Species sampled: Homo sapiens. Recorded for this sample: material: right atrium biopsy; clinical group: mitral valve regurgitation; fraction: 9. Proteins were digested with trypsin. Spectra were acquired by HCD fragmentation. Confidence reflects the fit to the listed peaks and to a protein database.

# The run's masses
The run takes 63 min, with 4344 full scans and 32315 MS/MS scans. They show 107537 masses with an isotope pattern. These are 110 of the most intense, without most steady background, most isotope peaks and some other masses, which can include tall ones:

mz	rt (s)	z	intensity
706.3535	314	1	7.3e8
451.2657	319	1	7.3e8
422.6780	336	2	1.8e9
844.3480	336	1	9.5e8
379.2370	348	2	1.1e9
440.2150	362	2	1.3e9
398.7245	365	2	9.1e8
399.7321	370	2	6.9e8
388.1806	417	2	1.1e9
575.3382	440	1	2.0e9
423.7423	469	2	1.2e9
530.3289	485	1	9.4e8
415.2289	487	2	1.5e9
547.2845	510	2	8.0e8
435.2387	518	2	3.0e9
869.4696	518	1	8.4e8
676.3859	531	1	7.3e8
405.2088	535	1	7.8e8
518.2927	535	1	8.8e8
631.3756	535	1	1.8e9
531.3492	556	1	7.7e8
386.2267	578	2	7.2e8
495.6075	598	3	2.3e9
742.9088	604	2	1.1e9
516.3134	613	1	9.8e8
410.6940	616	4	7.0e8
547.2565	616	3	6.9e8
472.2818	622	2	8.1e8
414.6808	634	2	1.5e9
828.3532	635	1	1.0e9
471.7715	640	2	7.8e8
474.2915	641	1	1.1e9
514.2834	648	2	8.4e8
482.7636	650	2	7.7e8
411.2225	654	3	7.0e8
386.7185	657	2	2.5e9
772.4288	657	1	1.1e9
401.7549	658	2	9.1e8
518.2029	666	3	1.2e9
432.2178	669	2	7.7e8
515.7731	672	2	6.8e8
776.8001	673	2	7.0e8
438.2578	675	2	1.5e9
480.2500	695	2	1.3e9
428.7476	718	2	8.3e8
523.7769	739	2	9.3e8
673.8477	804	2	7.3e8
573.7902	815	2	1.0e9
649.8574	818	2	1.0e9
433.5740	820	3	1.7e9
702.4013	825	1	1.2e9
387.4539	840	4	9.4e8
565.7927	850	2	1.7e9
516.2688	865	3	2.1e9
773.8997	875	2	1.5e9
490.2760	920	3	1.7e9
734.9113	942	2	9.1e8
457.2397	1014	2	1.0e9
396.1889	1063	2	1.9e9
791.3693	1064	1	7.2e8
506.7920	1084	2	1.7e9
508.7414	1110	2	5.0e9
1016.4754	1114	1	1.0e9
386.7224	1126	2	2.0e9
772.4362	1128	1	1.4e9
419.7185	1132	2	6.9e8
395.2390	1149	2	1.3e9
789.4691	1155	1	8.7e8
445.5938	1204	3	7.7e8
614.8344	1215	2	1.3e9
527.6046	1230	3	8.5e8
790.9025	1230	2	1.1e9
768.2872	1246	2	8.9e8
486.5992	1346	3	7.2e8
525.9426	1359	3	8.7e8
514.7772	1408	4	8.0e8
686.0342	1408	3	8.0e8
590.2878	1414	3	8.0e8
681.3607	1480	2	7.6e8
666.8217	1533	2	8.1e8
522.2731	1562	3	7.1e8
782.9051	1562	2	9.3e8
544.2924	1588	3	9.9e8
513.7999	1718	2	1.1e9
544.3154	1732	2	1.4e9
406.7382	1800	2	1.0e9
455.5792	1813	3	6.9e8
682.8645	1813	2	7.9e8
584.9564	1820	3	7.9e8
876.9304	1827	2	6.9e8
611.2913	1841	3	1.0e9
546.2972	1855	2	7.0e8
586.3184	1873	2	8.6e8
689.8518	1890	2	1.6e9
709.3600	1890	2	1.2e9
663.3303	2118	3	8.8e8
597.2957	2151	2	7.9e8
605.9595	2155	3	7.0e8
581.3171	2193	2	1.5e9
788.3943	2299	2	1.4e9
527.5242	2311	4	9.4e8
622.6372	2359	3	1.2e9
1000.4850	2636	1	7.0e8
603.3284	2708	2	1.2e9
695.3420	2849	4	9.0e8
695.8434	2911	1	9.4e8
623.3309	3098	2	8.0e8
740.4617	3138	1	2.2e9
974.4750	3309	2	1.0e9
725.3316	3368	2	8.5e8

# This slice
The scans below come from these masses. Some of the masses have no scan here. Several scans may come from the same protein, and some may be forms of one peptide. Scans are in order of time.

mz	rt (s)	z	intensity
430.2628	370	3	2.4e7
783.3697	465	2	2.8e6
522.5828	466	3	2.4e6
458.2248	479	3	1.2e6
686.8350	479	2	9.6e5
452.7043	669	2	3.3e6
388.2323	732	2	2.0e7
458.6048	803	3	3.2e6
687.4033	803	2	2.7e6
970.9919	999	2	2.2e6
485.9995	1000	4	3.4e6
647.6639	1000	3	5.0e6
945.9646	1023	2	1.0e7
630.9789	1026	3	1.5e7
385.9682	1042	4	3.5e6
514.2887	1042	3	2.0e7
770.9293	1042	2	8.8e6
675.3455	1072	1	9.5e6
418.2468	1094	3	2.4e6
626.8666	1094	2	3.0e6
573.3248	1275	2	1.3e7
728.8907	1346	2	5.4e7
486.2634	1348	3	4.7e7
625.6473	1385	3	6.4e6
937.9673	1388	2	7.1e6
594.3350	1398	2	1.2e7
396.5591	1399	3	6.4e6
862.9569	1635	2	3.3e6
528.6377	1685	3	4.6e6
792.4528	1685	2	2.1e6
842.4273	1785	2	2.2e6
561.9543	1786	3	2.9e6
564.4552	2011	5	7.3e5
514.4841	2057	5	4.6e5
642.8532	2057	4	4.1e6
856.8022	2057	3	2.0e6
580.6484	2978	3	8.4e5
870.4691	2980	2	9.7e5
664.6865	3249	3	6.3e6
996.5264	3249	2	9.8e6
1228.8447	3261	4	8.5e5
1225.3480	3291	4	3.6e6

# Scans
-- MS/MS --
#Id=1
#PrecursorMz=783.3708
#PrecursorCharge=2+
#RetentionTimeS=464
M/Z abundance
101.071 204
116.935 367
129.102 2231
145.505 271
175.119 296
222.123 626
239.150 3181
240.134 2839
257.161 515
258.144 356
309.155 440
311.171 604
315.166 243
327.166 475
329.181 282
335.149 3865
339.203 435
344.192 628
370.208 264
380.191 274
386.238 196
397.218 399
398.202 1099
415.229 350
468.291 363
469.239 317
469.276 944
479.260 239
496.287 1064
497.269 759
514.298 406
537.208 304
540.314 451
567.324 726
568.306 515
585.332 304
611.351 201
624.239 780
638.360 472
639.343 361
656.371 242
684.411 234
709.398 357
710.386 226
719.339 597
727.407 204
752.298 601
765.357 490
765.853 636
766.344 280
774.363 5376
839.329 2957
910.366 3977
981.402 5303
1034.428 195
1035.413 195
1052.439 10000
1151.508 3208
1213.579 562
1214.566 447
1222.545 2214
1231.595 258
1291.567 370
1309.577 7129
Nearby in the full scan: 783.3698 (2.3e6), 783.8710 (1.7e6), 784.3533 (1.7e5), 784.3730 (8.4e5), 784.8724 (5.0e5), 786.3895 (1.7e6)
Best hit: QKSAVAAASQSSDC(+57.02)R
Certainty: confident, 99%
Also possible: none
Protein: Isoform 10 of Sorbin and SH3 domain-containing protein 2 (SORBS2, O94875-10)
Explained peaks: 101.071 (a1), 175.119 (y1), 239.150 (b2-H2O), 240.134 (b2-NH3), 257.161 (b2), 258.144 (internal SAV), 327.166 (b3-NH3), 329.181 (internal SAVA), 335.149 (y2), 344.192 (b3), 386.238 (internal KSAV), 397.218 (b4-H2O), 398.202 (b4-NH3), 415.229 (b4), 496.287 (b5-H2O), 497.269 (b5-NH3), 514.298 (b5), 537.208 (y4), 567.324 (b6-H2O), 568.306 (b6-NH3), 585.332 (b6), 624.239 (y5), 638.360 (b7-H2O), 639.343 (b7-NH3), 656.371 (b7), 709.398 (b8-H2O), 710.386 (b8-NH3), 719.339 (y14++), 727.407 (b8), 752.298 (y6), 774.363 (prec-H2O++), 839.329 (y7), 910.366 (y8), 981.402 (y9), 1034.428 (y10-H2O), 1035.413 (y10-NH3), 1052.439 (y10), 1151.508 (y11), 1213.579 (b13-H2O), 1214.566 (b13-NH3), 1222.545 (y12), 1231.595 (b13), 1291.567 (y13-H2O), 1309.577 (y13)

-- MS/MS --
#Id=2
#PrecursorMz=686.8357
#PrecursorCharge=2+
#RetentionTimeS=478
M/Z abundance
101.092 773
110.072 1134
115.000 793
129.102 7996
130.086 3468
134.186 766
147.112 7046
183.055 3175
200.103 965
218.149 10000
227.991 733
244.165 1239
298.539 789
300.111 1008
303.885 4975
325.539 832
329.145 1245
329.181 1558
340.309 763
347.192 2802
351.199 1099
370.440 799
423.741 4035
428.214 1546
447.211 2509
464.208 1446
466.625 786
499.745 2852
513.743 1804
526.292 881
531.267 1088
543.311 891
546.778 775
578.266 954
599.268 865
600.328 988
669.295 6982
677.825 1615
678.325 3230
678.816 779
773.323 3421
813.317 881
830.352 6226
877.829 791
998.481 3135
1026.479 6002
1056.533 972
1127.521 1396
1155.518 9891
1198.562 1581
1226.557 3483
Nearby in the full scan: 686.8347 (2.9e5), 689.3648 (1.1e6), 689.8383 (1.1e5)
Best hit: C(+57.02)RGPQSSGPVEAK
Certainty: confident, 99%
Also possible: none
Protein: Alpha-protein kinase 3 (ALPK3, Q96L96)
Explained peaks: 129.102 (y1-H2O), 130.086 (y1-NH3), 147.112 (y1), 218.149 (y2), 300.111 (b2-NH3), 329.145 (internal SSGP), 329.181 (y3-H2O), 347.192 (y3), 464.208 (b9++), 513.743 (b10++), 526.292 (y5-NH3), 543.311 (y5), 578.266 (b11++), 599.268 (b5), 600.328 (y6), 677.825 (prec-H2O++), 678.325 (prec-NH3++), 773.323 (b7), 813.317 (b8-NH3), 830.352 (b8), 998.481 (a10), 1026.479 (b10), 1056.533 (y11), 1127.521 (a11), 1155.518 (b11), 1198.562 (a12), 1226.557 (b12)

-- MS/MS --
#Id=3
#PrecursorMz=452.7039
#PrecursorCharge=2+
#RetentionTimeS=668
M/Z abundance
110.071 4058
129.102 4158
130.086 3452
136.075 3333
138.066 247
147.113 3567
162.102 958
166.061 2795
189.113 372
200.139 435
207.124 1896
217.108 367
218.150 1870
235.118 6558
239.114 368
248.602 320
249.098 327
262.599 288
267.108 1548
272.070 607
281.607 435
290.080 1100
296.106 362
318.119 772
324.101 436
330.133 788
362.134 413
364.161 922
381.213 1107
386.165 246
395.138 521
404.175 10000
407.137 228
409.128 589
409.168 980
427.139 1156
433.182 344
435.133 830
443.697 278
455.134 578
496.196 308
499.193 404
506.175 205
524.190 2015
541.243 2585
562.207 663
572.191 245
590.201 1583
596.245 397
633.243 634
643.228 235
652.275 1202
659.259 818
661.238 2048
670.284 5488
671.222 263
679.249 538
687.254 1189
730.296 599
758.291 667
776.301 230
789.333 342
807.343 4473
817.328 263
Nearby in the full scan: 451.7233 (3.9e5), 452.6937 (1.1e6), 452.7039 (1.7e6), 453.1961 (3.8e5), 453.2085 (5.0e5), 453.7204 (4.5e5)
Best hit: unassigned

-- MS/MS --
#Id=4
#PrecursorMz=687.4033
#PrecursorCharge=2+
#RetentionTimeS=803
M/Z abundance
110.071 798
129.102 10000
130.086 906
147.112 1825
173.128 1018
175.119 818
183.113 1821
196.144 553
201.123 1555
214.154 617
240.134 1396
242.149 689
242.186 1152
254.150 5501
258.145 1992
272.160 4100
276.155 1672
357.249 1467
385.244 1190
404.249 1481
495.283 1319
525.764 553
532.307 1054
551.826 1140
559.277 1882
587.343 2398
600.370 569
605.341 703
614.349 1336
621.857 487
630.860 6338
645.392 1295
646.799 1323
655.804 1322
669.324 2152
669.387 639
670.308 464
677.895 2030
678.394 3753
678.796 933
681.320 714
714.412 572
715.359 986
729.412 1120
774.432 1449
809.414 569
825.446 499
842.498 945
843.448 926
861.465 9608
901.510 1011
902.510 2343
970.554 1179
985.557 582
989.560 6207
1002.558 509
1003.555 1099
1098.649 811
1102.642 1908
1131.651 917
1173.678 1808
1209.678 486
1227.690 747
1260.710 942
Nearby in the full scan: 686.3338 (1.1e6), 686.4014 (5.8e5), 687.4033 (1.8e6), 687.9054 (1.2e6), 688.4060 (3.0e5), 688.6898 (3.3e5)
Best hit: ISALKSEIQKEK
Certainty: confident, 99%
Also possible: none
Protein: Active breakpoint cluster region-related protein (ABR, Q12979)
Explained peaks: 129.102 (y1-H2O), 130.086 (y1-NH3), 147.112 (y1), 173.128 (a2), 183.113 (b2-H2O), 201.123 (b2), 214.154 (internal IQ-CO), 242.149 (internal IQ), 242.186 (internal LK), 254.150 (b3-H2O), 258.145 (y2-H2O), 272.160 (b3), 276.155 (y2), 357.249 (a4), 385.244 (b4), 404.249 (y3), 495.283 (y8++), 532.307 (y4), 551.826 (y9++), 587.343 (y10++), 600.370 (b6), 605.341 (b11-H2O++), 614.349 (b11++), 621.857 (y11-H2O++), 630.860 (y11++), 645.392 (y5), 678.394 (prec-H2O++), 729.412 (b7), 774.432 (y6), 842.498 (b8), 843.448 (y7-H2O), 861.465 (y7), 970.554 (b9), 989.560 (y8), 1098.649 (b10), 1102.642 (y9), 1173.678 (y10), 1209.678 (b11-H2O), 1227.690 (b11), 1260.710 (y11)

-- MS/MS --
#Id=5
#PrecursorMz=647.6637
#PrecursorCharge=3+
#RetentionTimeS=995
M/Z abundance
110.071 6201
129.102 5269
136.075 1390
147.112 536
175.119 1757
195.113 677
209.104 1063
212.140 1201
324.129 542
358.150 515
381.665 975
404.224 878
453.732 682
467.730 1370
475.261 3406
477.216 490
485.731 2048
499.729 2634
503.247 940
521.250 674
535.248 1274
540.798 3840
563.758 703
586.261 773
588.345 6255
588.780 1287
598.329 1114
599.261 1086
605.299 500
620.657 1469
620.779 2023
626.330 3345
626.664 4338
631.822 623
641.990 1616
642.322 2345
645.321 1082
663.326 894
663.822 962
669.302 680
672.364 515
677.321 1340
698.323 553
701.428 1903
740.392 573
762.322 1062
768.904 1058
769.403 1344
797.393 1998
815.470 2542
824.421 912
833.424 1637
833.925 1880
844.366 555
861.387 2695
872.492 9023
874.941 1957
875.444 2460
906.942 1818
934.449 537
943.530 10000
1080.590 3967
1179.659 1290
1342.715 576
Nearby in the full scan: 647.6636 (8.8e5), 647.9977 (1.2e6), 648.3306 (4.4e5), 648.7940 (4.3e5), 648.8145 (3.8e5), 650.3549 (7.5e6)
Best hit: KM(+15.99)EGHYVHAGNIIATQR
Certainty: confident, 99%
Also possible: none
Protein: Large ribosomal subunit protein bL27m (MRPL27, Q9P0M9)
Explained peaks: 110.071 (Imm-H), 136.075 (Imm-Y), 175.119 (y1), 209.104 (internal HA), 212.140 (b2-CH4SO), 324.129 (internal EGH), 358.150 (internal GHY), 381.665 (b6++), 404.224 (y3), 475.261 (y4), 499.729 (b8++), 535.248 (b9++), 540.798 (y10++), 563.758 (b10++), 588.345 (y5), 599.261 (b5), 620.779 (b11++), 626.330 (prec-CH4SO+++), 626.664 (prec-CH4SO+++ isotope), 641.990 (prec-NH3+++), 642.322 (prec-NH3+++ isotope), 677.321 (b12++), 698.323 (b6-CH4SO), 701.428 (y6), 740.392 (y13++), 762.322 (b6), 768.904 (y14++), 769.403 (y14++ isotope), 797.393 (b7-CH4SO), 815.470 (y7), 824.421 (y15-H2O++), 833.424 (y15++), 833.925 (y15++ isotope), 844.366 (b7-NH3), 861.387 (b7), 872.492 (y8), 874.941 (y16-CH4SO++), 875.444 (y16-CH4SO++ isotope), 906.942 (y16++), 934.449 (b8-CH4SO), 943.530 (y9), 1080.590 (y10), 1179.659 (y11), 1342.715 (y12)

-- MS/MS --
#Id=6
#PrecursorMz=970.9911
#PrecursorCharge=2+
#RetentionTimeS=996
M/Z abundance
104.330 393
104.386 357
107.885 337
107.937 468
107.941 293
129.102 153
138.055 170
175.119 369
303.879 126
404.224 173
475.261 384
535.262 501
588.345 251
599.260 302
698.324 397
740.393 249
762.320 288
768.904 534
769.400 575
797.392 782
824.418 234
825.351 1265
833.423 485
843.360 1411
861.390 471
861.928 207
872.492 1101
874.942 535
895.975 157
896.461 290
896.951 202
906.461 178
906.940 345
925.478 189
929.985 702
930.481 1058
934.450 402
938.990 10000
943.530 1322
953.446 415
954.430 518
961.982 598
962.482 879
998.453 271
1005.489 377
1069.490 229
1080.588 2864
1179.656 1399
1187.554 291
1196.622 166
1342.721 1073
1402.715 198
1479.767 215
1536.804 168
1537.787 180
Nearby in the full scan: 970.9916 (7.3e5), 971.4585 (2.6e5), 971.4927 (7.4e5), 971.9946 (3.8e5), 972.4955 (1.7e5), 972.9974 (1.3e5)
Same neutral mass as scan 5, in a different charge state and at about the same time. Shared peaks include scan 5's y9, y10, y11, y12, y13++, y14++, y15++ and y16++.
Best hit: KM(+15.99)EGHYVHAGNIIATQR
Certainty: confident, 99%
Also possible: none
Protein: Large ribosomal subunit protein bL27m (MRPL27, Q9P0M9)
Explained peaks: 175.119 (y1), 404.224 (y3), 475.261 (y4), 535.262 (b5-CH4SO), 588.345 (y5), 599.260 (b5), 698.324 (b6-CH4SO), 740.393 (y13++), 762.320 (b6), 768.904 (y14++), 769.400 (y14++ isotope), 797.392 (b7-CH4SO), 824.418 (y15-H2O++), 833.423 (y15++), 861.390 (b7), 872.492 (y8), 874.942 (y16-CH4SO++), 906.940 (y16++), 934.450 (b8-CH4SO), 938.990 (prec-CH4SO++), 943.530 (y9), 961.982 (prec-H2O++), 962.482 (prec-NH3++), 998.453 (b8), 1005.489 (b9-CH4SO), 1069.490 (b9), 1080.588 (y10), 1179.656 (y11), 1342.721 (y12), 1402.715 (b13-CH4SO), 1479.767 (y13), 1536.804 (y14)

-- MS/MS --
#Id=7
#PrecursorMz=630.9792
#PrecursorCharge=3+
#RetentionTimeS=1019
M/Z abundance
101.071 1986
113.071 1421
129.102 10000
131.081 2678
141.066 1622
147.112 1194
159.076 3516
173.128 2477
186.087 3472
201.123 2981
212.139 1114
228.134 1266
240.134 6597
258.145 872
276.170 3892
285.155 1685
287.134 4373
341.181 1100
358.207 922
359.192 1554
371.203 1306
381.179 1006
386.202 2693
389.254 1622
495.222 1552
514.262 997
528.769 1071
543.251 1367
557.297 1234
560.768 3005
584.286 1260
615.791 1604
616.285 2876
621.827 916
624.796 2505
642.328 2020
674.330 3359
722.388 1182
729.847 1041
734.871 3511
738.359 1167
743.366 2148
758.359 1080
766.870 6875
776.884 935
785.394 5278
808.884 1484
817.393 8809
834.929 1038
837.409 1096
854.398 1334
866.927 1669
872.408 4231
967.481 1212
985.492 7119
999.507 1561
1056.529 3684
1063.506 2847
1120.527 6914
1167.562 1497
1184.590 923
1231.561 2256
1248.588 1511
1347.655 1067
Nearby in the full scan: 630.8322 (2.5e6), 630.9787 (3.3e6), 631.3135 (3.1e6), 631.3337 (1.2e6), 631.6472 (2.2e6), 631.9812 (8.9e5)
Best hit: GTVTGQVQGPEDKVNSM(+15.99)K
Certainty: confident, 99%
Also possible: none
Protein: Acylphosphatase-2 (ACYP2, P14621)
Explained peaks: 101.071 (Imm-Q), 129.102 (y1-H2O), 131.081 (a2), 141.066 (b2-H2O), 147.112 (y1), 159.076 (b2), 173.128 (internal TV-CO), 186.087 (internal GQ), 201.123 (internal TV), 228.134 (internal QV), 240.134 (b3-H2O), 258.145 (b3), 285.155 (internal GQV), 287.134 (internal TGQ), 341.181 (b4-H2O), 359.192 (b4), 381.179 (y3), 386.202 (internal VTGQ), 495.222 (y4), 528.769 (y10-CH4SO++), 560.768 (y10++), 615.791 (y11-H2O++), 616.285 (y11-NH3++), 624.796 (y11++), 642.328 (y12-CH4SO++), 674.330 (y12++), 722.388 (y6), 729.847 (y13-NH3++), 734.871 (y14-CH4SO++), 738.359 (y13++), 758.359 (y14-NH3++), 766.870 (y14++), 785.394 (y15-CH4SO++), 808.884 (y15-NH3++), 817.393 (y15++), 834.929 (y16-CH4SO++), 837.409 (y7), 866.927 (y16++), 999.507 (y9-CH4SO), 1056.529 (y10-CH4SO), 1063.506 (y9), 1120.527 (y10), 1184.590 (y11-CH4SO), 1231.561 (y11-NH3), 1248.588 (y11), 1347.655 (y12)
Another precursor seems to contribute: FKIETVGDHSK/2 at m/z 630.83, with 276.170 (b2), 371.203 (y3), 389.254 (b3), 543.251 (y5), 743.366 (y7), 872.408 (y8), 985.492 (y9)

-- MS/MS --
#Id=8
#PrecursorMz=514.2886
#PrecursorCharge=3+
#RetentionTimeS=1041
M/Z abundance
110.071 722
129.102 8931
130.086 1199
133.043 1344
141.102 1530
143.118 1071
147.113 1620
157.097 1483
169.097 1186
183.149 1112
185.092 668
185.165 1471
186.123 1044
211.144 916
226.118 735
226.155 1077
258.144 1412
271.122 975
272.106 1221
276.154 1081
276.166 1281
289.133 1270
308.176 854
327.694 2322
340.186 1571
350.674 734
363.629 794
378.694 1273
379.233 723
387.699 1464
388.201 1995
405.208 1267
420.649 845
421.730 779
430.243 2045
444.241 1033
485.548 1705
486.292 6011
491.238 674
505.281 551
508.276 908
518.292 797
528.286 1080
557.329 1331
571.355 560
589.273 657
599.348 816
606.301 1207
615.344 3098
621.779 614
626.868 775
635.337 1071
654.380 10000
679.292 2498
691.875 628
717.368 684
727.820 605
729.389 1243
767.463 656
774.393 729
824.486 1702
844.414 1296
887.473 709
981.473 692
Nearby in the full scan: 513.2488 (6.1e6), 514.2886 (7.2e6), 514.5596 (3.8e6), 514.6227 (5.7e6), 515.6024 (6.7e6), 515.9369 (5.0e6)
Best hit: C(+57.02)KVSNKGLPAPIEK
Certainty: confident, 99%
Also possible: none
Protein: Immunoglobulin heavy constant gamma 2 (IGHG2, P01859)
Explained peaks: 129.102 (y1-H2O), 130.086 (y1-NH3), 133.043 (a1), 141.102 (internal PA-CO), 147.113 (y1), 169.097 (internal PA), 183.149 (internal LP-CO), 186.123 (internal KG), 211.144 (internal LP), 258.144 (y2-H2O), 271.122 (b2-H2O), 272.106 (b2-NH3), 276.154 (y2), 289.133 (b2), 327.694 (y6++), 340.186 (internal PIE), 350.674 (b6-NH3++), 378.694 (b7-H2O++), 379.233 (internal LPAP), 387.699 (b7++), 388.201 (b3), 444.241 (b8++), 486.292 (y4), 508.276 (internal PAPIE), 528.286 (b10++), 557.329 (y5), 589.273 (b5), 626.868 (y12++), 654.380 (y6), 717.368 (b6), 767.463 (y7), 774.393 (b7), 824.486 (y8), 887.473 (b8)
Another precursor seems to contribute: SPDC(+57.02)THDNPLETR/3 at m/z 514.56, with 185.092 (b2), 276.166 (y2), 405.208 (y3), 518.292 (y4), 615.344 (y5), 729.389 (y6), 844.414 (y7), 981.473 (y8)

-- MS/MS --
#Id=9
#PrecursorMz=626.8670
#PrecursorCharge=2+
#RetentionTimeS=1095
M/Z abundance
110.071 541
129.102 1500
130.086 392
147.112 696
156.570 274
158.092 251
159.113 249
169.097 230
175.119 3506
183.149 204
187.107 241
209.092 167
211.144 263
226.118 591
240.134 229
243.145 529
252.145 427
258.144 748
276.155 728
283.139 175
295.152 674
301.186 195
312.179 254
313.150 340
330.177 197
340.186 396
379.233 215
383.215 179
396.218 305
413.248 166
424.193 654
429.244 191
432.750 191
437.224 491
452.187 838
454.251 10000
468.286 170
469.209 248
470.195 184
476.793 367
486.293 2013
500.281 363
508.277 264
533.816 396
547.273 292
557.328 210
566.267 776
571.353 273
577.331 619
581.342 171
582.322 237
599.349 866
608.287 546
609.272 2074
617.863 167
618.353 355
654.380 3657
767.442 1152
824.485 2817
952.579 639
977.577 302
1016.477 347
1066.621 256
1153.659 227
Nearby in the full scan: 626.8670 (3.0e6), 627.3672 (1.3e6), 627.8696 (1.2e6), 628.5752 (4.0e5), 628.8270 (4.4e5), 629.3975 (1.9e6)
Compared with scan 8, the neutral mass is about 288.12 Da lighter. Shared peaks include scan 8's y1, y2, y4, y5, y6 and y8. Moved by the same mass: that scan's b6 to 429.244 (b4 here), b8 to 599.349 (b6 here).
Best hit: VSNKGLPAPIEK
Certainty: confident, 99%
Also possible: none
Protein: Immunoglobulin heavy constant gamma 2 (IGHG2, P01859)
Explained peaks: 129.102 (y1-H2O), 130.086 (y1-NH3), 147.112 (y1), 159.113 (a2), 169.097 (b2-H2O), 187.107 (b2), 258.144 (y2-H2O), 276.155 (y2), 283.139 (b3-H2O), 330.177 (internal SNK), 340.186 (internal PIE), 379.233 (internal LPAP), 413.248 (internal NKGL), 429.244 (b4), 432.750 (b9++), 476.793 (y9++), 486.293 (y4), 508.277 (internal PAPIE), 533.816 (y10++), 557.328 (y5), 571.353 (a6), 577.331 (y11++), 581.342 (b6-H2O), 582.322 (b6-NH3), 599.349 (b6), 617.863 (prec-H2O++), 618.353 (prec-NH3++), 654.380 (y6), 767.442 (b8), 824.485 (y8), 952.579 (y9), 977.577 (b10), 1066.621 (y10), 1153.659 (y11)

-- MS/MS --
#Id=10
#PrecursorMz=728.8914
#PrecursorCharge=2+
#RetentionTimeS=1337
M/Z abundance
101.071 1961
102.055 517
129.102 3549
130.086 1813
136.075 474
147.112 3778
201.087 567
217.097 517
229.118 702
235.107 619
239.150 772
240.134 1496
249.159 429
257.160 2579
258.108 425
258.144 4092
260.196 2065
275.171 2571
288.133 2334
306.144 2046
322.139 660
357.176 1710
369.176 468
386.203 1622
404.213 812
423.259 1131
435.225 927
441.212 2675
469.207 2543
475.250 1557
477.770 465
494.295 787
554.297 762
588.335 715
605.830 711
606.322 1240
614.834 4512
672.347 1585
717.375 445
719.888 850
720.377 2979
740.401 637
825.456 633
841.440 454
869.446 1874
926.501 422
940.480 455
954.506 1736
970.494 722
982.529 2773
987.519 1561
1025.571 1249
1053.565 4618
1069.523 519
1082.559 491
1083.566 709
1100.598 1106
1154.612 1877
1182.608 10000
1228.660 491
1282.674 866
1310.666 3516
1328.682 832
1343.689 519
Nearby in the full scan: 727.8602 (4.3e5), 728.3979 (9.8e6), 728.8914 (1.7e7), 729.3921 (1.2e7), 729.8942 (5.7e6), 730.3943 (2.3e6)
Best hit: IDQLNRELAEQK
Certainty: confident, 99%
Also possible: none
Protein: MICOS complex subunit MIC60 (IMMT, Q16891)
Explained peaks: 101.071 (Imm-Q), 102.055 (Imm-E), 129.102 (y1-H2O), 130.086 (y1-NH3), 147.112 (y1), 201.087 (internal AE), 229.118 (b2), 257.160 (y2-H2O), 258.108 (internal EQ), 258.144 (y2-NH3), 275.171 (y2), 357.176 (b3), 386.203 (y3-H2O), 404.213 (y3), 435.225 (b7++), 475.250 (y4), 588.335 (y5), 605.830 (y10-H2O++), 606.322 (y10-NH3++), 614.834 (y10++), 672.347 (y11++), 717.375 (y6), 719.888 (prec-H2O++), 720.377 (prec-NH3++), 740.401 (b6), 869.446 (b7), 970.494 (y8-NH3), 982.529 (b8), 987.519 (y8), 1025.571 (a9), 1053.565 (b9), 1083.566 (y9-NH3), 1100.598 (y9), 1154.612 (a10), 1182.608 (b10), 1228.660 (y10), 1282.674 (a11), 1310.666 (b11), 1343.689 (y11)

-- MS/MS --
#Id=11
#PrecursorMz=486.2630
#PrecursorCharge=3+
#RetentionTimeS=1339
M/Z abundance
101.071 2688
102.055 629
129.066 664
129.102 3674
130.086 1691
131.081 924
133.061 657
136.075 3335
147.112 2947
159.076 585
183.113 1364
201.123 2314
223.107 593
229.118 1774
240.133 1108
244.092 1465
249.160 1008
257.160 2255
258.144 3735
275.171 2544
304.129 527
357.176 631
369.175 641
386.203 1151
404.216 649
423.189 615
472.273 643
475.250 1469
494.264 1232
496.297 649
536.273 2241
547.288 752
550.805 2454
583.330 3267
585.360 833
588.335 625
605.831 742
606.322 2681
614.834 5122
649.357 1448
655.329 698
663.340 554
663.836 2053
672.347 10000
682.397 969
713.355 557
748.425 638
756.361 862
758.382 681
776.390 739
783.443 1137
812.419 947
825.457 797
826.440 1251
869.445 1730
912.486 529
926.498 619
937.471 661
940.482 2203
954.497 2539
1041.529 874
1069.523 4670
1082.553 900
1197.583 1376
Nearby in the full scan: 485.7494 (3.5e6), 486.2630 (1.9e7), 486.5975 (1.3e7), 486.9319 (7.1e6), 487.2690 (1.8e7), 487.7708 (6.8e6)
Same neutral mass as scan 10, at another charge and at about the same time. Recurring here: that scan's b7, y1, y2, y3, y4, y5, y10++ and y11++.
Best hit: IDQLNRELAEQK
Certainty: confident, 99%
Also possible: none
Protein: MICOS complex subunit MIC60 (IMMT, Q16891)
Explained peaks: 101.071 (Imm-Q), 102.055 (Imm-E), 129.102 (y1-H2O), 130.086 (y1-NH3), 147.112 (y1), 201.123 (a2), 229.118 (b2), 244.092 (internal DQ), 257.160 (y2-H2O), 258.144 (y2-NH3), 275.171 (y2), 357.176 (b3), 386.203 (y3-H2O), 404.216 (y3), 475.250 (y4), 494.264 (y8++), 550.805 (y9++), 588.335 (y5), 605.831 (y10-H2O++), 606.322 (y10-NH3++), 614.834 (y10++), 663.340 (y11-H2O++), 663.836 (y11-NH3++), 672.347 (y11++), 869.445 (b7)

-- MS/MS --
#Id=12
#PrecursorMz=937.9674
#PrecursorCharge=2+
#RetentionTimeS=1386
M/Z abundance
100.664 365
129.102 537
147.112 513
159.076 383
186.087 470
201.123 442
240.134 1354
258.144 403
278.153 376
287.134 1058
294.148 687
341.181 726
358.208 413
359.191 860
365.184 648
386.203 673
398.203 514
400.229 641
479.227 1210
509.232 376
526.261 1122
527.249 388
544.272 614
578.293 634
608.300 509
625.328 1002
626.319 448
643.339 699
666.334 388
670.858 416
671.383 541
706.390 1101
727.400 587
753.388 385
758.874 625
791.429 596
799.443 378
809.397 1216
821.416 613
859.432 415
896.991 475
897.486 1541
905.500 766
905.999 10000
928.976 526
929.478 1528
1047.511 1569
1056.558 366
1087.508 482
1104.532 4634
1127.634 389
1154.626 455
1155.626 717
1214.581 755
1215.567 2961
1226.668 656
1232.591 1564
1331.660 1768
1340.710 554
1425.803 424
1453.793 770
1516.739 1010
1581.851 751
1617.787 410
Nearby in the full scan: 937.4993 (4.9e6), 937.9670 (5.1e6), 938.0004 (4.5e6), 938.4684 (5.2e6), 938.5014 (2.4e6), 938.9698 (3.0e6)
Compared with scan 7, this peptide measures about 16.00 Da lighter. Recurring here: scan 7's b2, b3, b4 and y1. Shifted by that mass: scan 7's y3 to 365.184, y4 to 479.227, y6 to 706.390, y7 to 821.416, y9 to 1047.511.
Best hit: GTVTGQVQGPEDKVNSMK
Certainty: confident, 99%
Also possible: none
Protein: Acylphosphatase-2 (ACYP2, P14621)
Explained peaks: 129.102 (y1-H2O), 147.112 (y1), 159.076 (b2), 186.087 (internal GQ), 201.123 (internal TV), 240.134 (b3-H2O), 258.144 (b3), 278.153 (y2), 287.134 (internal TGQ), 341.181 (b4-H2O), 359.191 (b4), 365.184 (y3), 386.203 (internal VTGQ), 398.203 (b5-H2O), 479.227 (y4), 526.261 (b6-H2O), 527.249 (b6-NH3), 544.272 (b6), 578.293 (y5), 625.328 (b7-H2O), 626.319 (b7-NH3), 643.339 (b7), 666.334 (y12++), 706.390 (y6), 753.388 (b8-H2O), 758.874 (y14++), 809.397 (y15++), 821.416 (y7), 1047.511 (y9), 1087.508 (y10-NH3), 1104.532 (y10), 1214.581 (y11-H2O), 1215.567 (y11-NH3), 1232.591 (y11), 1331.660 (y12), 1516.739 (y14), 1617.787 (y15)
Another precursor seems to contribute: RKDSAIQQQVANLQM(+15.99)K/2 at m/z 937.50, with 294.148 (y2), 400.229 (b3), 671.383 (b6), 799.443 (b7), 1154.626 (b10)

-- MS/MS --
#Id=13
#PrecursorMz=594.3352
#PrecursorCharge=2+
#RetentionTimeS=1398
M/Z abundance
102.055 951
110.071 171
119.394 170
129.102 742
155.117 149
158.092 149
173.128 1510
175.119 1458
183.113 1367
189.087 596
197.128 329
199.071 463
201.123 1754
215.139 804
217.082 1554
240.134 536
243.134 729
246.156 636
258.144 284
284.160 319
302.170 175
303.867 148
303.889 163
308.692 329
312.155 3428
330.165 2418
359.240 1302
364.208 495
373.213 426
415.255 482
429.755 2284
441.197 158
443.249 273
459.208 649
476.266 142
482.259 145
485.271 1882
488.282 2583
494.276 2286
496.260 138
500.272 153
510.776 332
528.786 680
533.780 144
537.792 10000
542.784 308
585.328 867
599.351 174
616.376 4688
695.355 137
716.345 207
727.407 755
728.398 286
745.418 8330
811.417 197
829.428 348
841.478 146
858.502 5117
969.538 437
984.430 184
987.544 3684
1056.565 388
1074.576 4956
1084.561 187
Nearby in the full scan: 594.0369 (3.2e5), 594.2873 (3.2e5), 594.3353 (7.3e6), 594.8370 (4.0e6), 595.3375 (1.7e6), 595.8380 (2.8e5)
Best hit: ISEIEKEIAR
Certainty: confident, 99%
Also possible: none
Protein: Developmentally-regulated GTP-binding protein 2 (DRG2, P55039)
Explained peaks: 102.055 (Imm-E), 158.092 (y1-NH3), 173.128 (a2), 175.119 (y1), 183.113 (b2-H2O), 189.087 (internal SE-CO), 199.071 (internal SE-H2O), 201.123 (b2), 215.139 (internal EI-CO), 217.082 (internal SE), 240.134 (internal EK-H2O), 243.134 (internal EI), 246.156 (y2), 258.144 (internal EK), 302.170 (a3), 308.692 (y5++), 312.155 (b3-H2O), 330.165 (b3), 359.240 (y3), 364.208 (y6-H2O++), 373.213 (y6++), 415.255 (a4), 429.755 (y7++), 443.249 (b4), 459.208 (internal SEIE), 485.271 (y8-H2O++), 488.282 (y4), 494.276 (y8++), 500.272 (internal EIEK), 528.786 (y9-H2O++), 537.792 (y9++), 585.328 (prec-H2O++), 599.351 (y5-NH3), 616.376 (y5), 727.407 (y6-H2O), 728.398 (y6-NH3), 745.418 (y6), 811.417 (b7-H2O), 829.428 (b7), 841.478 (y7-NH3), 858.502 (y7), 969.538 (y8-H2O), 987.544 (y8), 1056.565 (y9-H2O), 1074.576 (y9)

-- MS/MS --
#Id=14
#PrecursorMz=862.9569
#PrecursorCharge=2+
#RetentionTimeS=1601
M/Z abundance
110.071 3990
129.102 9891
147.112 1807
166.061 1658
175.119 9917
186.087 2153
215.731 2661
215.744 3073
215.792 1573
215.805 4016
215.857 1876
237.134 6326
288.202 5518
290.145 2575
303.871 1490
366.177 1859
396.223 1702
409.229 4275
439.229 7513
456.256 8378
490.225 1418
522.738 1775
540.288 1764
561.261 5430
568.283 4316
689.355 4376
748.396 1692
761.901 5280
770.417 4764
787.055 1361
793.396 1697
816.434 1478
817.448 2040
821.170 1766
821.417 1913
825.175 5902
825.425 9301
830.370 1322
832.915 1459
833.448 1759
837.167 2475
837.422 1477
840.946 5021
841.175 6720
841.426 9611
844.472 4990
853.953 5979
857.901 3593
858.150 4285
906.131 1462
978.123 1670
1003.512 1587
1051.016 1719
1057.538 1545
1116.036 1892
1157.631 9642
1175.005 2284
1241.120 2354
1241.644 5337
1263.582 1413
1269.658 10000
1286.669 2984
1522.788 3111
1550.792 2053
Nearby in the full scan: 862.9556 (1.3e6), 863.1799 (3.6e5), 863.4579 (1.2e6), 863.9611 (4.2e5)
Best hit: GQPREPQVYTLPPSR
Certainty: confident, 99%
Also possible: none
Protein: Immunoglobulin heavy constant gamma 2 (IGHG2, P01859) (or a close relative)
Explained peaks: 175.119 (y1), 186.087 (b2), 439.229 (y4-NH3), 456.256 (y4), 540.288 (a5), 568.283 (b5), 761.901 (y13-NH3++), 770.417 (y13++), 793.396 (b7), 833.448 (y7), 853.953 (prec-H2O++), 1157.631 (y10), 1269.658 (b11), 1286.669 (y11), 1522.788 (y13-NH3), 1550.792 (b14)

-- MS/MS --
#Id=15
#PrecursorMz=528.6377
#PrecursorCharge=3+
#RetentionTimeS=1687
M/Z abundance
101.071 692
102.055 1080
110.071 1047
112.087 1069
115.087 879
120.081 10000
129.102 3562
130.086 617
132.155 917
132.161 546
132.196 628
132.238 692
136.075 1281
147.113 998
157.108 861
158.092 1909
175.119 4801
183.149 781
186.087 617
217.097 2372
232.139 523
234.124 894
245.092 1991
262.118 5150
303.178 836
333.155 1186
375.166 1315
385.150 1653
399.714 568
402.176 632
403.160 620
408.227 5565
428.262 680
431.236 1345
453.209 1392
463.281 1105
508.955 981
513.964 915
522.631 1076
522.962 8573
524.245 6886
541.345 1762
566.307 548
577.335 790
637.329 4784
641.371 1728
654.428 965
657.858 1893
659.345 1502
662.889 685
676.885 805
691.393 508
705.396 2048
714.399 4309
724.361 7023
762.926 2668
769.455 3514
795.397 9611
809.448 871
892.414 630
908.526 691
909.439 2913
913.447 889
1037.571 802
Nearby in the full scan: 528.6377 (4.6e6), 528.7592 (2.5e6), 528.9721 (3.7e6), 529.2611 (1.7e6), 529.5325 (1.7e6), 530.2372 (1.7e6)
Best hit: RLTGLLDREVQAGR
Certainty: confident, 99%
Also possible: none
Protein: Alpha-protein kinase 3 (ALPK3, Q96L96)
Explained peaks: 101.071 (Imm-Q), 102.055 (Imm-E), 112.087 (Imm-R-NH3), 157.108 (y1-H2O), 158.092 (y1-NH3), 175.119 (y1), 232.139 (y2), 303.178 (y3), 399.714 (y7-NH3++), 408.227 (y7++), 428.262 (b4), 431.236 (y4), 463.281 (b8++), 522.631 (prec-H2O+++), 522.962 (prec-NH3+++), 541.345 (b5), 577.335 (b10++), 641.371 (b11++), 654.428 (b6), 657.858 (y12++), 659.345 (y6), 676.885 (b12++), 705.396 (b13++), 714.399 (y13++), 769.455 (b7), 908.526 (b8-NH3), 913.447 (y8-NH3), 1037.571 (b9-NH3)

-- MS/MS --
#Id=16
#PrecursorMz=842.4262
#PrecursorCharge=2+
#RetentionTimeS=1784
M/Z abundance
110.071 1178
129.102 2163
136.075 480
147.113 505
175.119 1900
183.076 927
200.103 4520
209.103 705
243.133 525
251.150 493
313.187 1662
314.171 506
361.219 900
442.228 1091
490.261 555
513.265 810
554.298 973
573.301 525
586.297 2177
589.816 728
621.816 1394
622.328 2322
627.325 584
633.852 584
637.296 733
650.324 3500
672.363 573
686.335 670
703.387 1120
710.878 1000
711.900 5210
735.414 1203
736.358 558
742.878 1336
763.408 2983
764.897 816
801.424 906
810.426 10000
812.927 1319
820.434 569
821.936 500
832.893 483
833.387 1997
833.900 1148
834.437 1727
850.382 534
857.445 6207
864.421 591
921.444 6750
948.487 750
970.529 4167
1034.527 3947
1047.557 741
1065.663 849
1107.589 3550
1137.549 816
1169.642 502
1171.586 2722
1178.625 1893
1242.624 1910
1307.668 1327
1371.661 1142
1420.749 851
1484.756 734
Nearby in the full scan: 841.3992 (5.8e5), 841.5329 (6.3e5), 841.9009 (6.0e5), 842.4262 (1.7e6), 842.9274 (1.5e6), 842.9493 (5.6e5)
Best hit: AQLEAHLGQVM(+15.99)ESVR
Certainty: confident, 99%
Also possible: none
Protein: Golgin subfamily A member 2 (GOLGA2, Q08379)
Explained peaks: 110.071 (Imm-H), 175.119 (y1), 183.076 (b2-NH3), 200.103 (b2), 209.103 (internal AH), 243.133 (internal LE), 251.150 (internal HL), 313.187 (b3), 314.171 (internal LEA), 361.219 (y3), 442.228 (b4), 490.261 (y4), 513.265 (b5), 554.298 (y10-CH4SO++), 573.301 (y5-CH4SO), 586.297 (y10++), 589.816 (y11-CH4SO++), 621.816 (y11++), 622.328 (a6), 637.296 (y5), 650.324 (b6), 672.363 (y6-CH4SO), 686.335 (y12++), 710.878 (y13-CH4SO++), 735.414 (a7), 736.358 (y6), 742.878 (y13++), 763.408 (b7), 810.426 (prec-CH4SO++), 820.434 (b8), 857.445 (y8-CH4SO), 864.421 (y7), 921.444 (y8), 948.487 (b9), 970.529 (y9-CH4SO), 1034.527 (y9), 1047.557 (b10), 1107.589 (y10-CH4SO), 1171.586 (y10), 1178.625 (y11-CH4SO), 1242.624 (y11), 1307.668 (y12-CH4SO), 1371.661 (y12), 1420.749 (y13-CH4SO), 1484.756 (y13)

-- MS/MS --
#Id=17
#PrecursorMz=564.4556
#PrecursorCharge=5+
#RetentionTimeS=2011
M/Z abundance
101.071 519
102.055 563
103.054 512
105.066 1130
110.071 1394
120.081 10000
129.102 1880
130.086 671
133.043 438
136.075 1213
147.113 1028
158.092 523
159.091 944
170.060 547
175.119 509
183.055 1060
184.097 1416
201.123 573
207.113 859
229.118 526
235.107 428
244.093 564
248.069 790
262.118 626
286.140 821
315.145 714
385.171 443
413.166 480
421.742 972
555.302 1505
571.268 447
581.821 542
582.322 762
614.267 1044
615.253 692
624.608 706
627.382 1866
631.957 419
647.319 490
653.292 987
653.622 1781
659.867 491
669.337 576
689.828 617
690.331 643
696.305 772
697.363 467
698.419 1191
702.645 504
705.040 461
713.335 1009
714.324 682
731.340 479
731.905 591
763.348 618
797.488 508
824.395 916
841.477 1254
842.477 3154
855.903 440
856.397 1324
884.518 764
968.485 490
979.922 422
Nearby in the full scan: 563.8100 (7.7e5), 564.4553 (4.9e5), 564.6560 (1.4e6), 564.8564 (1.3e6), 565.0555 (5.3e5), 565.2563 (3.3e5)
Best hit: WQQGNVFSC(+57.02)SVM(+15.99)HEALHNHYTQ(+0.98)K
Certainty: possible, 45%
Also possible: WQQGNVFSC(+57.02)SVM(+15.99)HEALHN(+0.98)HYTQK (possible, 40%); something unlisted (unlikely, 15%)
Protein: Immunoglobulin heavy constant gamma 2 (IGHG2, P01859) (or a close relative)
Explained peaks, assuming the first: 101.071 (Imm-Q), 102.055 (Imm-E), 110.071 (Imm-H), 120.081 (Imm-F), 129.102 (y1-H2O), 130.086 (y1-NH3), 133.043 (Imm-C(cam)), 136.075 (Imm-Y), 147.113 (y1), 159.091 (Imm-W), 207.113 (internal FS-CO), 235.107 (internal FS), 248.069 (internal SC(+57.02)), 315.145 (b2), 571.268 (y14+++), 614.267 (b5), 624.608 (y15+++), 653.622 (y16+++), 689.828 (y11++), 690.331 (y11++ isotope), 696.305 (b6-NH3), 702.645 (y17+++), 713.335 (b6), 763.348 (y12++), 824.395 (y14-CH4SO++), 856.397 (y14++), 979.922 (y16++)

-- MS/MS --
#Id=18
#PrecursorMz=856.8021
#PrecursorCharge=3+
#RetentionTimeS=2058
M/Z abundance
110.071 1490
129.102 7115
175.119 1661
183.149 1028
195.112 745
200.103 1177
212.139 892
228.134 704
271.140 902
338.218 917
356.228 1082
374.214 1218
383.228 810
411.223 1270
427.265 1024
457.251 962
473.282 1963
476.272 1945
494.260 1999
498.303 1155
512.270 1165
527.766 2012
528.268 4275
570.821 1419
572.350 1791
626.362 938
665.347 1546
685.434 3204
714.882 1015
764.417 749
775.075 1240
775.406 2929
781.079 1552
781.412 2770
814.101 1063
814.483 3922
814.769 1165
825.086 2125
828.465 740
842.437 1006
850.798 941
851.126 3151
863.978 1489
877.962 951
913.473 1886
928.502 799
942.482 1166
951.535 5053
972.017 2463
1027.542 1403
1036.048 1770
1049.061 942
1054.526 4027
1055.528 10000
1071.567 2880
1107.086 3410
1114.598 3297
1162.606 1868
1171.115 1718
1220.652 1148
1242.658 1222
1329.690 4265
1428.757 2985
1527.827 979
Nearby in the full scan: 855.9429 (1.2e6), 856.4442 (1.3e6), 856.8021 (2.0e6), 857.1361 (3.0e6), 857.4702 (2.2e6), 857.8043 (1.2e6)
Best hit: KVQAAQSEAKVVSQYHELVVQAR
Certainty: confident, 99%
Also possible: none
Protein: MICOS complex subunit MIC60 (IMMT, Q16891)
Explained peaks: 110.071 (Imm-H), 175.119 (y1), 200.103 (internal QA), 228.134 (internal VQ), 271.140 (internal QAA), 338.218 (b3-H2O), 356.228 (b3), 374.214 (y3), 427.265 (b4), 473.282 (y4), 476.272 (y8++), 498.303 (b5), 570.821 (b11++), 572.350 (y5), 626.362 (b6), 665.347 (y11++), 685.434 (y6), 714.882 (y12++), 764.417 (y13++), 781.079 (y21+++), 781.412 (y21+++ isotope), 814.101 (y22+++), 814.483 (y7), 828.465 (y14++), 842.437 (b8), 850.798 (prec-H2O+++), 851.126 (prec-NH3+++), 863.978 (y15++), 877.962 (b16++), 913.473 (b9), 928.502 (y16++), 942.482 (b17++), 951.535 (y8), 972.017 (y17++), 1027.542 (y18-NH3++), 1036.048 (y18++), 1071.567 (y19++), 1107.086 (y20++), 1114.598 (y9), 1162.606 (y21-NH3++), 1171.115 (y21++), 1220.652 (y22++), 1242.658 (y10), 1329.690 (y11), 1428.757 (y12), 1527.827 (y13)

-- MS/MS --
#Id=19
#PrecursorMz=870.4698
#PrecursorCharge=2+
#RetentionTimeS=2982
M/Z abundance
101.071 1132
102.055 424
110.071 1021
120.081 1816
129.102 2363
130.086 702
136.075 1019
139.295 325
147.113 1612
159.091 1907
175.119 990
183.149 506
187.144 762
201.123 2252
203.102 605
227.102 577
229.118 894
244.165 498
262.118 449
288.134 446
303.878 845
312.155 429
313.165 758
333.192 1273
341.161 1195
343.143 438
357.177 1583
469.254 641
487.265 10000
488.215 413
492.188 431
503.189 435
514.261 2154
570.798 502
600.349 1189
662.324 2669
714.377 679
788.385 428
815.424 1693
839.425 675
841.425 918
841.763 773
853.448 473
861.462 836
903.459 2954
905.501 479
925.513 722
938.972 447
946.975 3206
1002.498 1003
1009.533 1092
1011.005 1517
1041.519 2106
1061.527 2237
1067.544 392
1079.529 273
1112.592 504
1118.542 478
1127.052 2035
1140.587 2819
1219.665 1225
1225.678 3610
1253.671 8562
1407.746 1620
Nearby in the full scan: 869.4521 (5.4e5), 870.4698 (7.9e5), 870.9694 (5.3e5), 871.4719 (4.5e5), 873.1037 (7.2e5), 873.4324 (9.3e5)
Best hit: RELDSITPEVLPGWK
Certainty: confident, 99%
Also possible: none
Protein: MICOS complex subunit MIC60 (IMMT, Q16891)
Explained peaks: 102.055 (Imm-E), 129.102 (y1-H2O), 130.086 (y1-NH3), 147.113 (y1), 159.091 (Imm-W), 201.123 (internal SI), 227.102 (internal PE), 229.118 (internal LD), 333.192 (y2), 341.161 (internal PGW), 469.254 (y4-H2O), 487.265 (y4), 514.261 (b4), 570.798 (b10++), 600.349 (y5), 714.377 (b6), 815.424 (b7), 861.462 (prec-H2O++), 925.513 (y8), 1009.533 (y9-NH3), 1041.519 (b9), 1112.592 (a10), 1140.587 (b10), 1225.678 (a11), 1253.671 (b11), 1407.746 (b13)

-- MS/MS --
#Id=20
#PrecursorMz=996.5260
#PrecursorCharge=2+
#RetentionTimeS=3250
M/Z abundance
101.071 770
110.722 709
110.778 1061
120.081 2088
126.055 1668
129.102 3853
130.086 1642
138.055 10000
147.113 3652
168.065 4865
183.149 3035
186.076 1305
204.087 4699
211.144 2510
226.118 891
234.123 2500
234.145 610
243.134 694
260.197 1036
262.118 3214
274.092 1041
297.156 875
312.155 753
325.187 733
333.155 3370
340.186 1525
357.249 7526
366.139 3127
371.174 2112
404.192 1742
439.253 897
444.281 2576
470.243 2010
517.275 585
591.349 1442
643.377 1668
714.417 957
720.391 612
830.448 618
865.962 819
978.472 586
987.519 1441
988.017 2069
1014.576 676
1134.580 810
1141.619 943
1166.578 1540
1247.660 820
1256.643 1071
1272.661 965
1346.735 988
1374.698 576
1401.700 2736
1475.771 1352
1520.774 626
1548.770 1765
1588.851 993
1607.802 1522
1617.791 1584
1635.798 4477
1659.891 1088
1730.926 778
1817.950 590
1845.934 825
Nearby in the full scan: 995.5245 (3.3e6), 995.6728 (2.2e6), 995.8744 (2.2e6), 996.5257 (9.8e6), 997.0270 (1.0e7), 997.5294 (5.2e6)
Best hit: NFAALEVLREEEFSPLK
Certainty: confident, 99%
Also possible: none
Protein: UDP-N-acetylhexosamine pyrophosphorylase-like protein 1 (UAP1L1, Q3KQV9)
Explained peaks: 120.081 (Imm-F), 129.102 (y1-H2O), 130.086 (y1-NH3), 147.113 (y1), 183.149 (internal PL-CO), 211.144 (internal PL), 234.123 (a2), 243.134 (internal LE), 260.197 (y2), 262.118 (b2), 333.155 (b3), 357.249 (y3), 404.192 (b4), 444.281 (y4), 517.275 (b5), 591.349 (y5), 720.391 (y6), 830.448 (y14++), 865.962 (y15++), 978.472 (y8), 987.519 (prec-H2O++), 988.017 (prec-NH3++), 1014.576 (b9), 1134.580 (y9), 1247.660 (y10), 1272.661 (b11), 1346.735 (y11), 1401.700 (b12), 1475.771 (y12), 1520.774 (a13), 1548.770 (b13), 1588.851 (y13), 1607.802 (a14), 1617.791 (b14-H2O), 1635.798 (b14), 1659.891 (y14), 1730.926 (y15), 1817.950 (a16), 1845.934 (b16)

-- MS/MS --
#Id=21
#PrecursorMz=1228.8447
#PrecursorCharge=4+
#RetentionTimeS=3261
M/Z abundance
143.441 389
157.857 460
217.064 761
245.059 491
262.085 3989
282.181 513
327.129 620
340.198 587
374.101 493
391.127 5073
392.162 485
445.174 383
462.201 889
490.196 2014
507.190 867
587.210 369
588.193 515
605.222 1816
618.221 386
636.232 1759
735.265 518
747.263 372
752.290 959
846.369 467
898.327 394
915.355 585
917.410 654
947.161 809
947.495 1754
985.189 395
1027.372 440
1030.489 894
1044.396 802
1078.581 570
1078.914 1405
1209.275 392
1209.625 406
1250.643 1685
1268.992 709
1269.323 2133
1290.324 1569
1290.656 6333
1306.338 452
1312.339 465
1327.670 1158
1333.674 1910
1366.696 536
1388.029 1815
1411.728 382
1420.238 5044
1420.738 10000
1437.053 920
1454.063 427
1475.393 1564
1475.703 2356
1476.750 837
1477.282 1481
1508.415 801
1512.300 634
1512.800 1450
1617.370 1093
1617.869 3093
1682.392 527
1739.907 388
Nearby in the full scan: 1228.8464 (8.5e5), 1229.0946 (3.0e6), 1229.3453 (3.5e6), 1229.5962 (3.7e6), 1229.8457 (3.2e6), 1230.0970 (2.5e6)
Best hit: M(+15.99)NEVDFYEPFM(+15.99)DEPIAIPNKPYTEEELVEFVKEHQRPTLR
Certainty: probable, 90%
Also possible: none
Protein: Calsequestrin-2 (CASQ2, O14958)
Explained peaks: 245.059 (b2-NH3), 262.085 (b2), 282.181 (internal PIA), 327.129 (b3-CH4SO), 340.198 (internal PNK), 374.101 (b3-NH3), 391.127 (b3), 392.162 (internal PFM(+15.99)), 462.201 (a4), 490.196 (b4), 507.190 (internal PFM(+15.99)D), 587.210 (b5-H2O), 588.193 (b5-NH3), 605.222 (b5), 636.232 (internal PFM(+15.99)DE), 735.265 (b6-NH3), 752.290 (b6), 898.327 (b7-NH3), 915.355 (b7), 947.161 (y23+++), 947.495 (y23+++ isotope), 1027.372 (b8-NH3), 1044.396 (b8), 1078.581 (y27+++), 1078.914 (y27+++ isotope), 1250.643 (y20++), 1290.324 (y32+++), 1290.656 (y32+++ isotope), 1411.728 (y23-NH3++), 1420.238 (y23++), 1420.738 (y23++ isotope), 1512.300 (y25++), 1512.800 (y25++ isotope), 1617.370 (y27++), 1617.869 (y27++ isotope)

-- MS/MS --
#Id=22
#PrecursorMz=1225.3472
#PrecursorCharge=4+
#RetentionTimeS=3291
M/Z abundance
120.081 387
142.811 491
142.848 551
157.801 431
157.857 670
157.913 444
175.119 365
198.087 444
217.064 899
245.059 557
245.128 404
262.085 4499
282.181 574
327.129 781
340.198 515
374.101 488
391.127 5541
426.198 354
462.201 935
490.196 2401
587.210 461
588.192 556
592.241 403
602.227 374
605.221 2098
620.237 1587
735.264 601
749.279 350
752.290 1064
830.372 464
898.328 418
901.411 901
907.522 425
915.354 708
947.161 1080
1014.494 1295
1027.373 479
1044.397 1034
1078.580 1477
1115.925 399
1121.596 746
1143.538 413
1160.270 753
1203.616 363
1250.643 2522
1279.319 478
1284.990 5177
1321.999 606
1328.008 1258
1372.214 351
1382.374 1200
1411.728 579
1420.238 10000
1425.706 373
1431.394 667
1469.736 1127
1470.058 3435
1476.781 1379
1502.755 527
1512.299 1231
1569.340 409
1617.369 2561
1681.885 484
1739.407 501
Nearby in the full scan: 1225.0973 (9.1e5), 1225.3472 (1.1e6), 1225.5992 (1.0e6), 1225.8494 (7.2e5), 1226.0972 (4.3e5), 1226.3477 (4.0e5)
Best hit: M(+15.99)NEVDFYEPFMDEPIAIPNKPYTEEELVEFVKEHQRPTLR at M+2
Certainty: probable, 90%
Also possible: none
Protein: Calsequestrin-2 (CASQ2, O14958)
Explained peaks: 120.081 (Imm-F), 175.119 (y1), 198.087 (b2-CH4SO), 245.059 (b2-NH3), 245.128 (internal PF), 262.085 (b2), 282.181 (internal PIA), 327.129 (b3-CH4SO), 340.198 (internal PNK), 374.101 (b3-NH3), 391.127 (b3), 426.198 (b4-CH4SO), 462.201 (a4), 490.196 (b4), 587.210 (b5-H2O), 588.192 (b5-NH3), 605.221 (b5), 620.237 (internal PFMDE), 735.264 (b6-NH3), 752.290 (b6), 898.328 (b7-NH3), 907.522 (y7), 915.354 (b7), 947.161 (y23+++), 1027.373 (b8-NH3), 1044.397 (b8), 1078.580 (y27+++), 1121.596 (y28+++), 1203.616 (y30+++), 1250.643 (y20++), 1284.990 (y32+++), 1328.008 (y33+++), 1411.728 (y23-NH3++), 1420.238 (y23++), 1431.394 (y35+++), 1469.736 (y36+++), 1470.058 (y36+++ isotope), 1476.781 (y24++), 1502.755 (y37+++), 1512.299 (y25++), 1617.369 (y27++), 1681.885 (y28++), 1739.407 (y29++)

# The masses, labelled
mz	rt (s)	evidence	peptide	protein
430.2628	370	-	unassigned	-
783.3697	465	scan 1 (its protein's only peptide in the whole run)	QKSAVAAASQSSDC(+57.02)R	SORBS2 (rests on one peptide)
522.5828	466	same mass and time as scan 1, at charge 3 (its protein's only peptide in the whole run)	QKSAVAAASQSSDC(+57.02)R	SORBS2 (rests on one peptide)
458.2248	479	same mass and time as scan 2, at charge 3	C(+57.02)RGPQSSGPVEAK	ALPK3
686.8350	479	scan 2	C(+57.02)RGPQSSGPVEAK	ALPK3
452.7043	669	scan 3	unassigned	-
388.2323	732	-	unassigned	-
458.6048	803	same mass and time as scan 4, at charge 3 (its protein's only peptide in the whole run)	ISALKSEIQKEK	ABR (rests on one peptide)
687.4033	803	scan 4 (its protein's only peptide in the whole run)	ISALKSEIQKEK	ABR (rests on one peptide)
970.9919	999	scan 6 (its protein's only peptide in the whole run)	KM(+15.99)EGHYVHAGNIIATQR	MRPL27 (rests on one peptide)
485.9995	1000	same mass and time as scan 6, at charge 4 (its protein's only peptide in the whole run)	KM(+15.99)EGHYVHAGNIIATQR	MRPL27 (rests on one peptide)
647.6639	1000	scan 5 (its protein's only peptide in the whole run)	KM(+15.99)EGHYVHAGNIIATQR	MRPL27 (rests on one peptide)
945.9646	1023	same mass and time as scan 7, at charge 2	GTVTGQVQGPEDKVNSM(+15.99)K	ACYP2
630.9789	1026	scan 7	GTVTGQVQGPEDKVNSM(+15.99)K	ACYP2
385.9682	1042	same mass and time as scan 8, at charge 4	C(+57.02)KVSNKGLPAPIEK	IGHG2
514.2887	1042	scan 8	C(+57.02)KVSNKGLPAPIEK	IGHG2
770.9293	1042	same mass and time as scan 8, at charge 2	C(+57.02)KVSNKGLPAPIEK	IGHG2
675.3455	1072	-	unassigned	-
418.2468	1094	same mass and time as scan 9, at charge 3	VSNKGLPAPIEK	IGHG2
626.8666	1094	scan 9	VSNKGLPAPIEK	IGHG2
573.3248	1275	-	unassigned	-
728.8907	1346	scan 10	IDQLNRELAEQK	IMMT
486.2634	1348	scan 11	IDQLNRELAEQK	IMMT
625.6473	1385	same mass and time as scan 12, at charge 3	GTVTGQVQGPEDKVNSMK	ACYP2
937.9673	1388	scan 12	GTVTGQVQGPEDKVNSMK	ACYP2
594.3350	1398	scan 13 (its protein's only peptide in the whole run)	ISEIEKEIAR	DRG2 (rests on one peptide)
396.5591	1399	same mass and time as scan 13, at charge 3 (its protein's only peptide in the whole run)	ISEIEKEIAR	DRG2 (rests on one peptide)
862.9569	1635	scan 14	GQPREPQVYTLPPSR	IGHG2 (or a close relative)
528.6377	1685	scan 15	RLTGLLDREVQAGR	ALPK3
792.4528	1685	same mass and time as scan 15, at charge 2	RLTGLLDREVQAGR	ALPK3
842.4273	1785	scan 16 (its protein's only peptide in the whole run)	AQLEAHLGQVM(+15.99)ESVR	GOLGA2 (rests on one peptide)
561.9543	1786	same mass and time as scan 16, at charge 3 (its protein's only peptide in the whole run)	AQLEAHLGQVM(+15.99)ESVR	GOLGA2 (rests on one peptide)
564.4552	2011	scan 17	WQQGNVFSC(+57.02)SVM(+15.99)HEALHNHYTQ(+0.98)K (site uncertain)	IGHG2 (or a close relative)
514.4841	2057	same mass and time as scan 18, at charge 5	KVQAAQSEAKVVSQYHELVVQAR	IMMT
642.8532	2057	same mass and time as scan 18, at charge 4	KVQAAQSEAKVVSQYHELVVQAR	IMMT
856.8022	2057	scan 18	KVQAAQSEAKVVSQYHELVVQAR	IMMT
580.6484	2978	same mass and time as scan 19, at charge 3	RELDSITPEVLPGWK	IMMT
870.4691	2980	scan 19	RELDSITPEVLPGWK	IMMT
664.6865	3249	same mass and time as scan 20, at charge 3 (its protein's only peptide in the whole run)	NFAALEVLREEEFSPLK	UAP1L1 (rests on one peptide)
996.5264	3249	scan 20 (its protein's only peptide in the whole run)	NFAALEVLREEEFSPLK	UAP1L1 (rests on one peptide)
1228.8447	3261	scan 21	M(+15.99)NEVDFYEPFM(+15.99)DEPIAIPNKPYTEEELVEFVKEHQRPTLR	CASQ2
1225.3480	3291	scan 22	M(+15.99)NEVDFYEPFMDEPIAIPNKPYTEEELVEFVKEHQRPTLR at M+2	CASQ2

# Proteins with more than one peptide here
- Scans 2 and 15: 2 peptides of Alpha-protein kinase 3 (ALPK3, Q96L96). These scans cover residues 818-830 and 1039-1052 of its 1705 residues.
- Scans 8, 9, 14 and 17: 4 peptides of Immunoglobulin heavy constant gamma 2 (IGHG2, P01859). These scans cover residues 200-213, 220-234 and 296-318 of its 395 residues. 2 of the peptides could also come from a close relative.
- Scans 10, 11, 18 and 19: 3 peptides of MICOS complex subunit MIC60 (IMMT, Q16891). These scans cover residues 344-366, 371-385 and 412-423 of its 758 residues.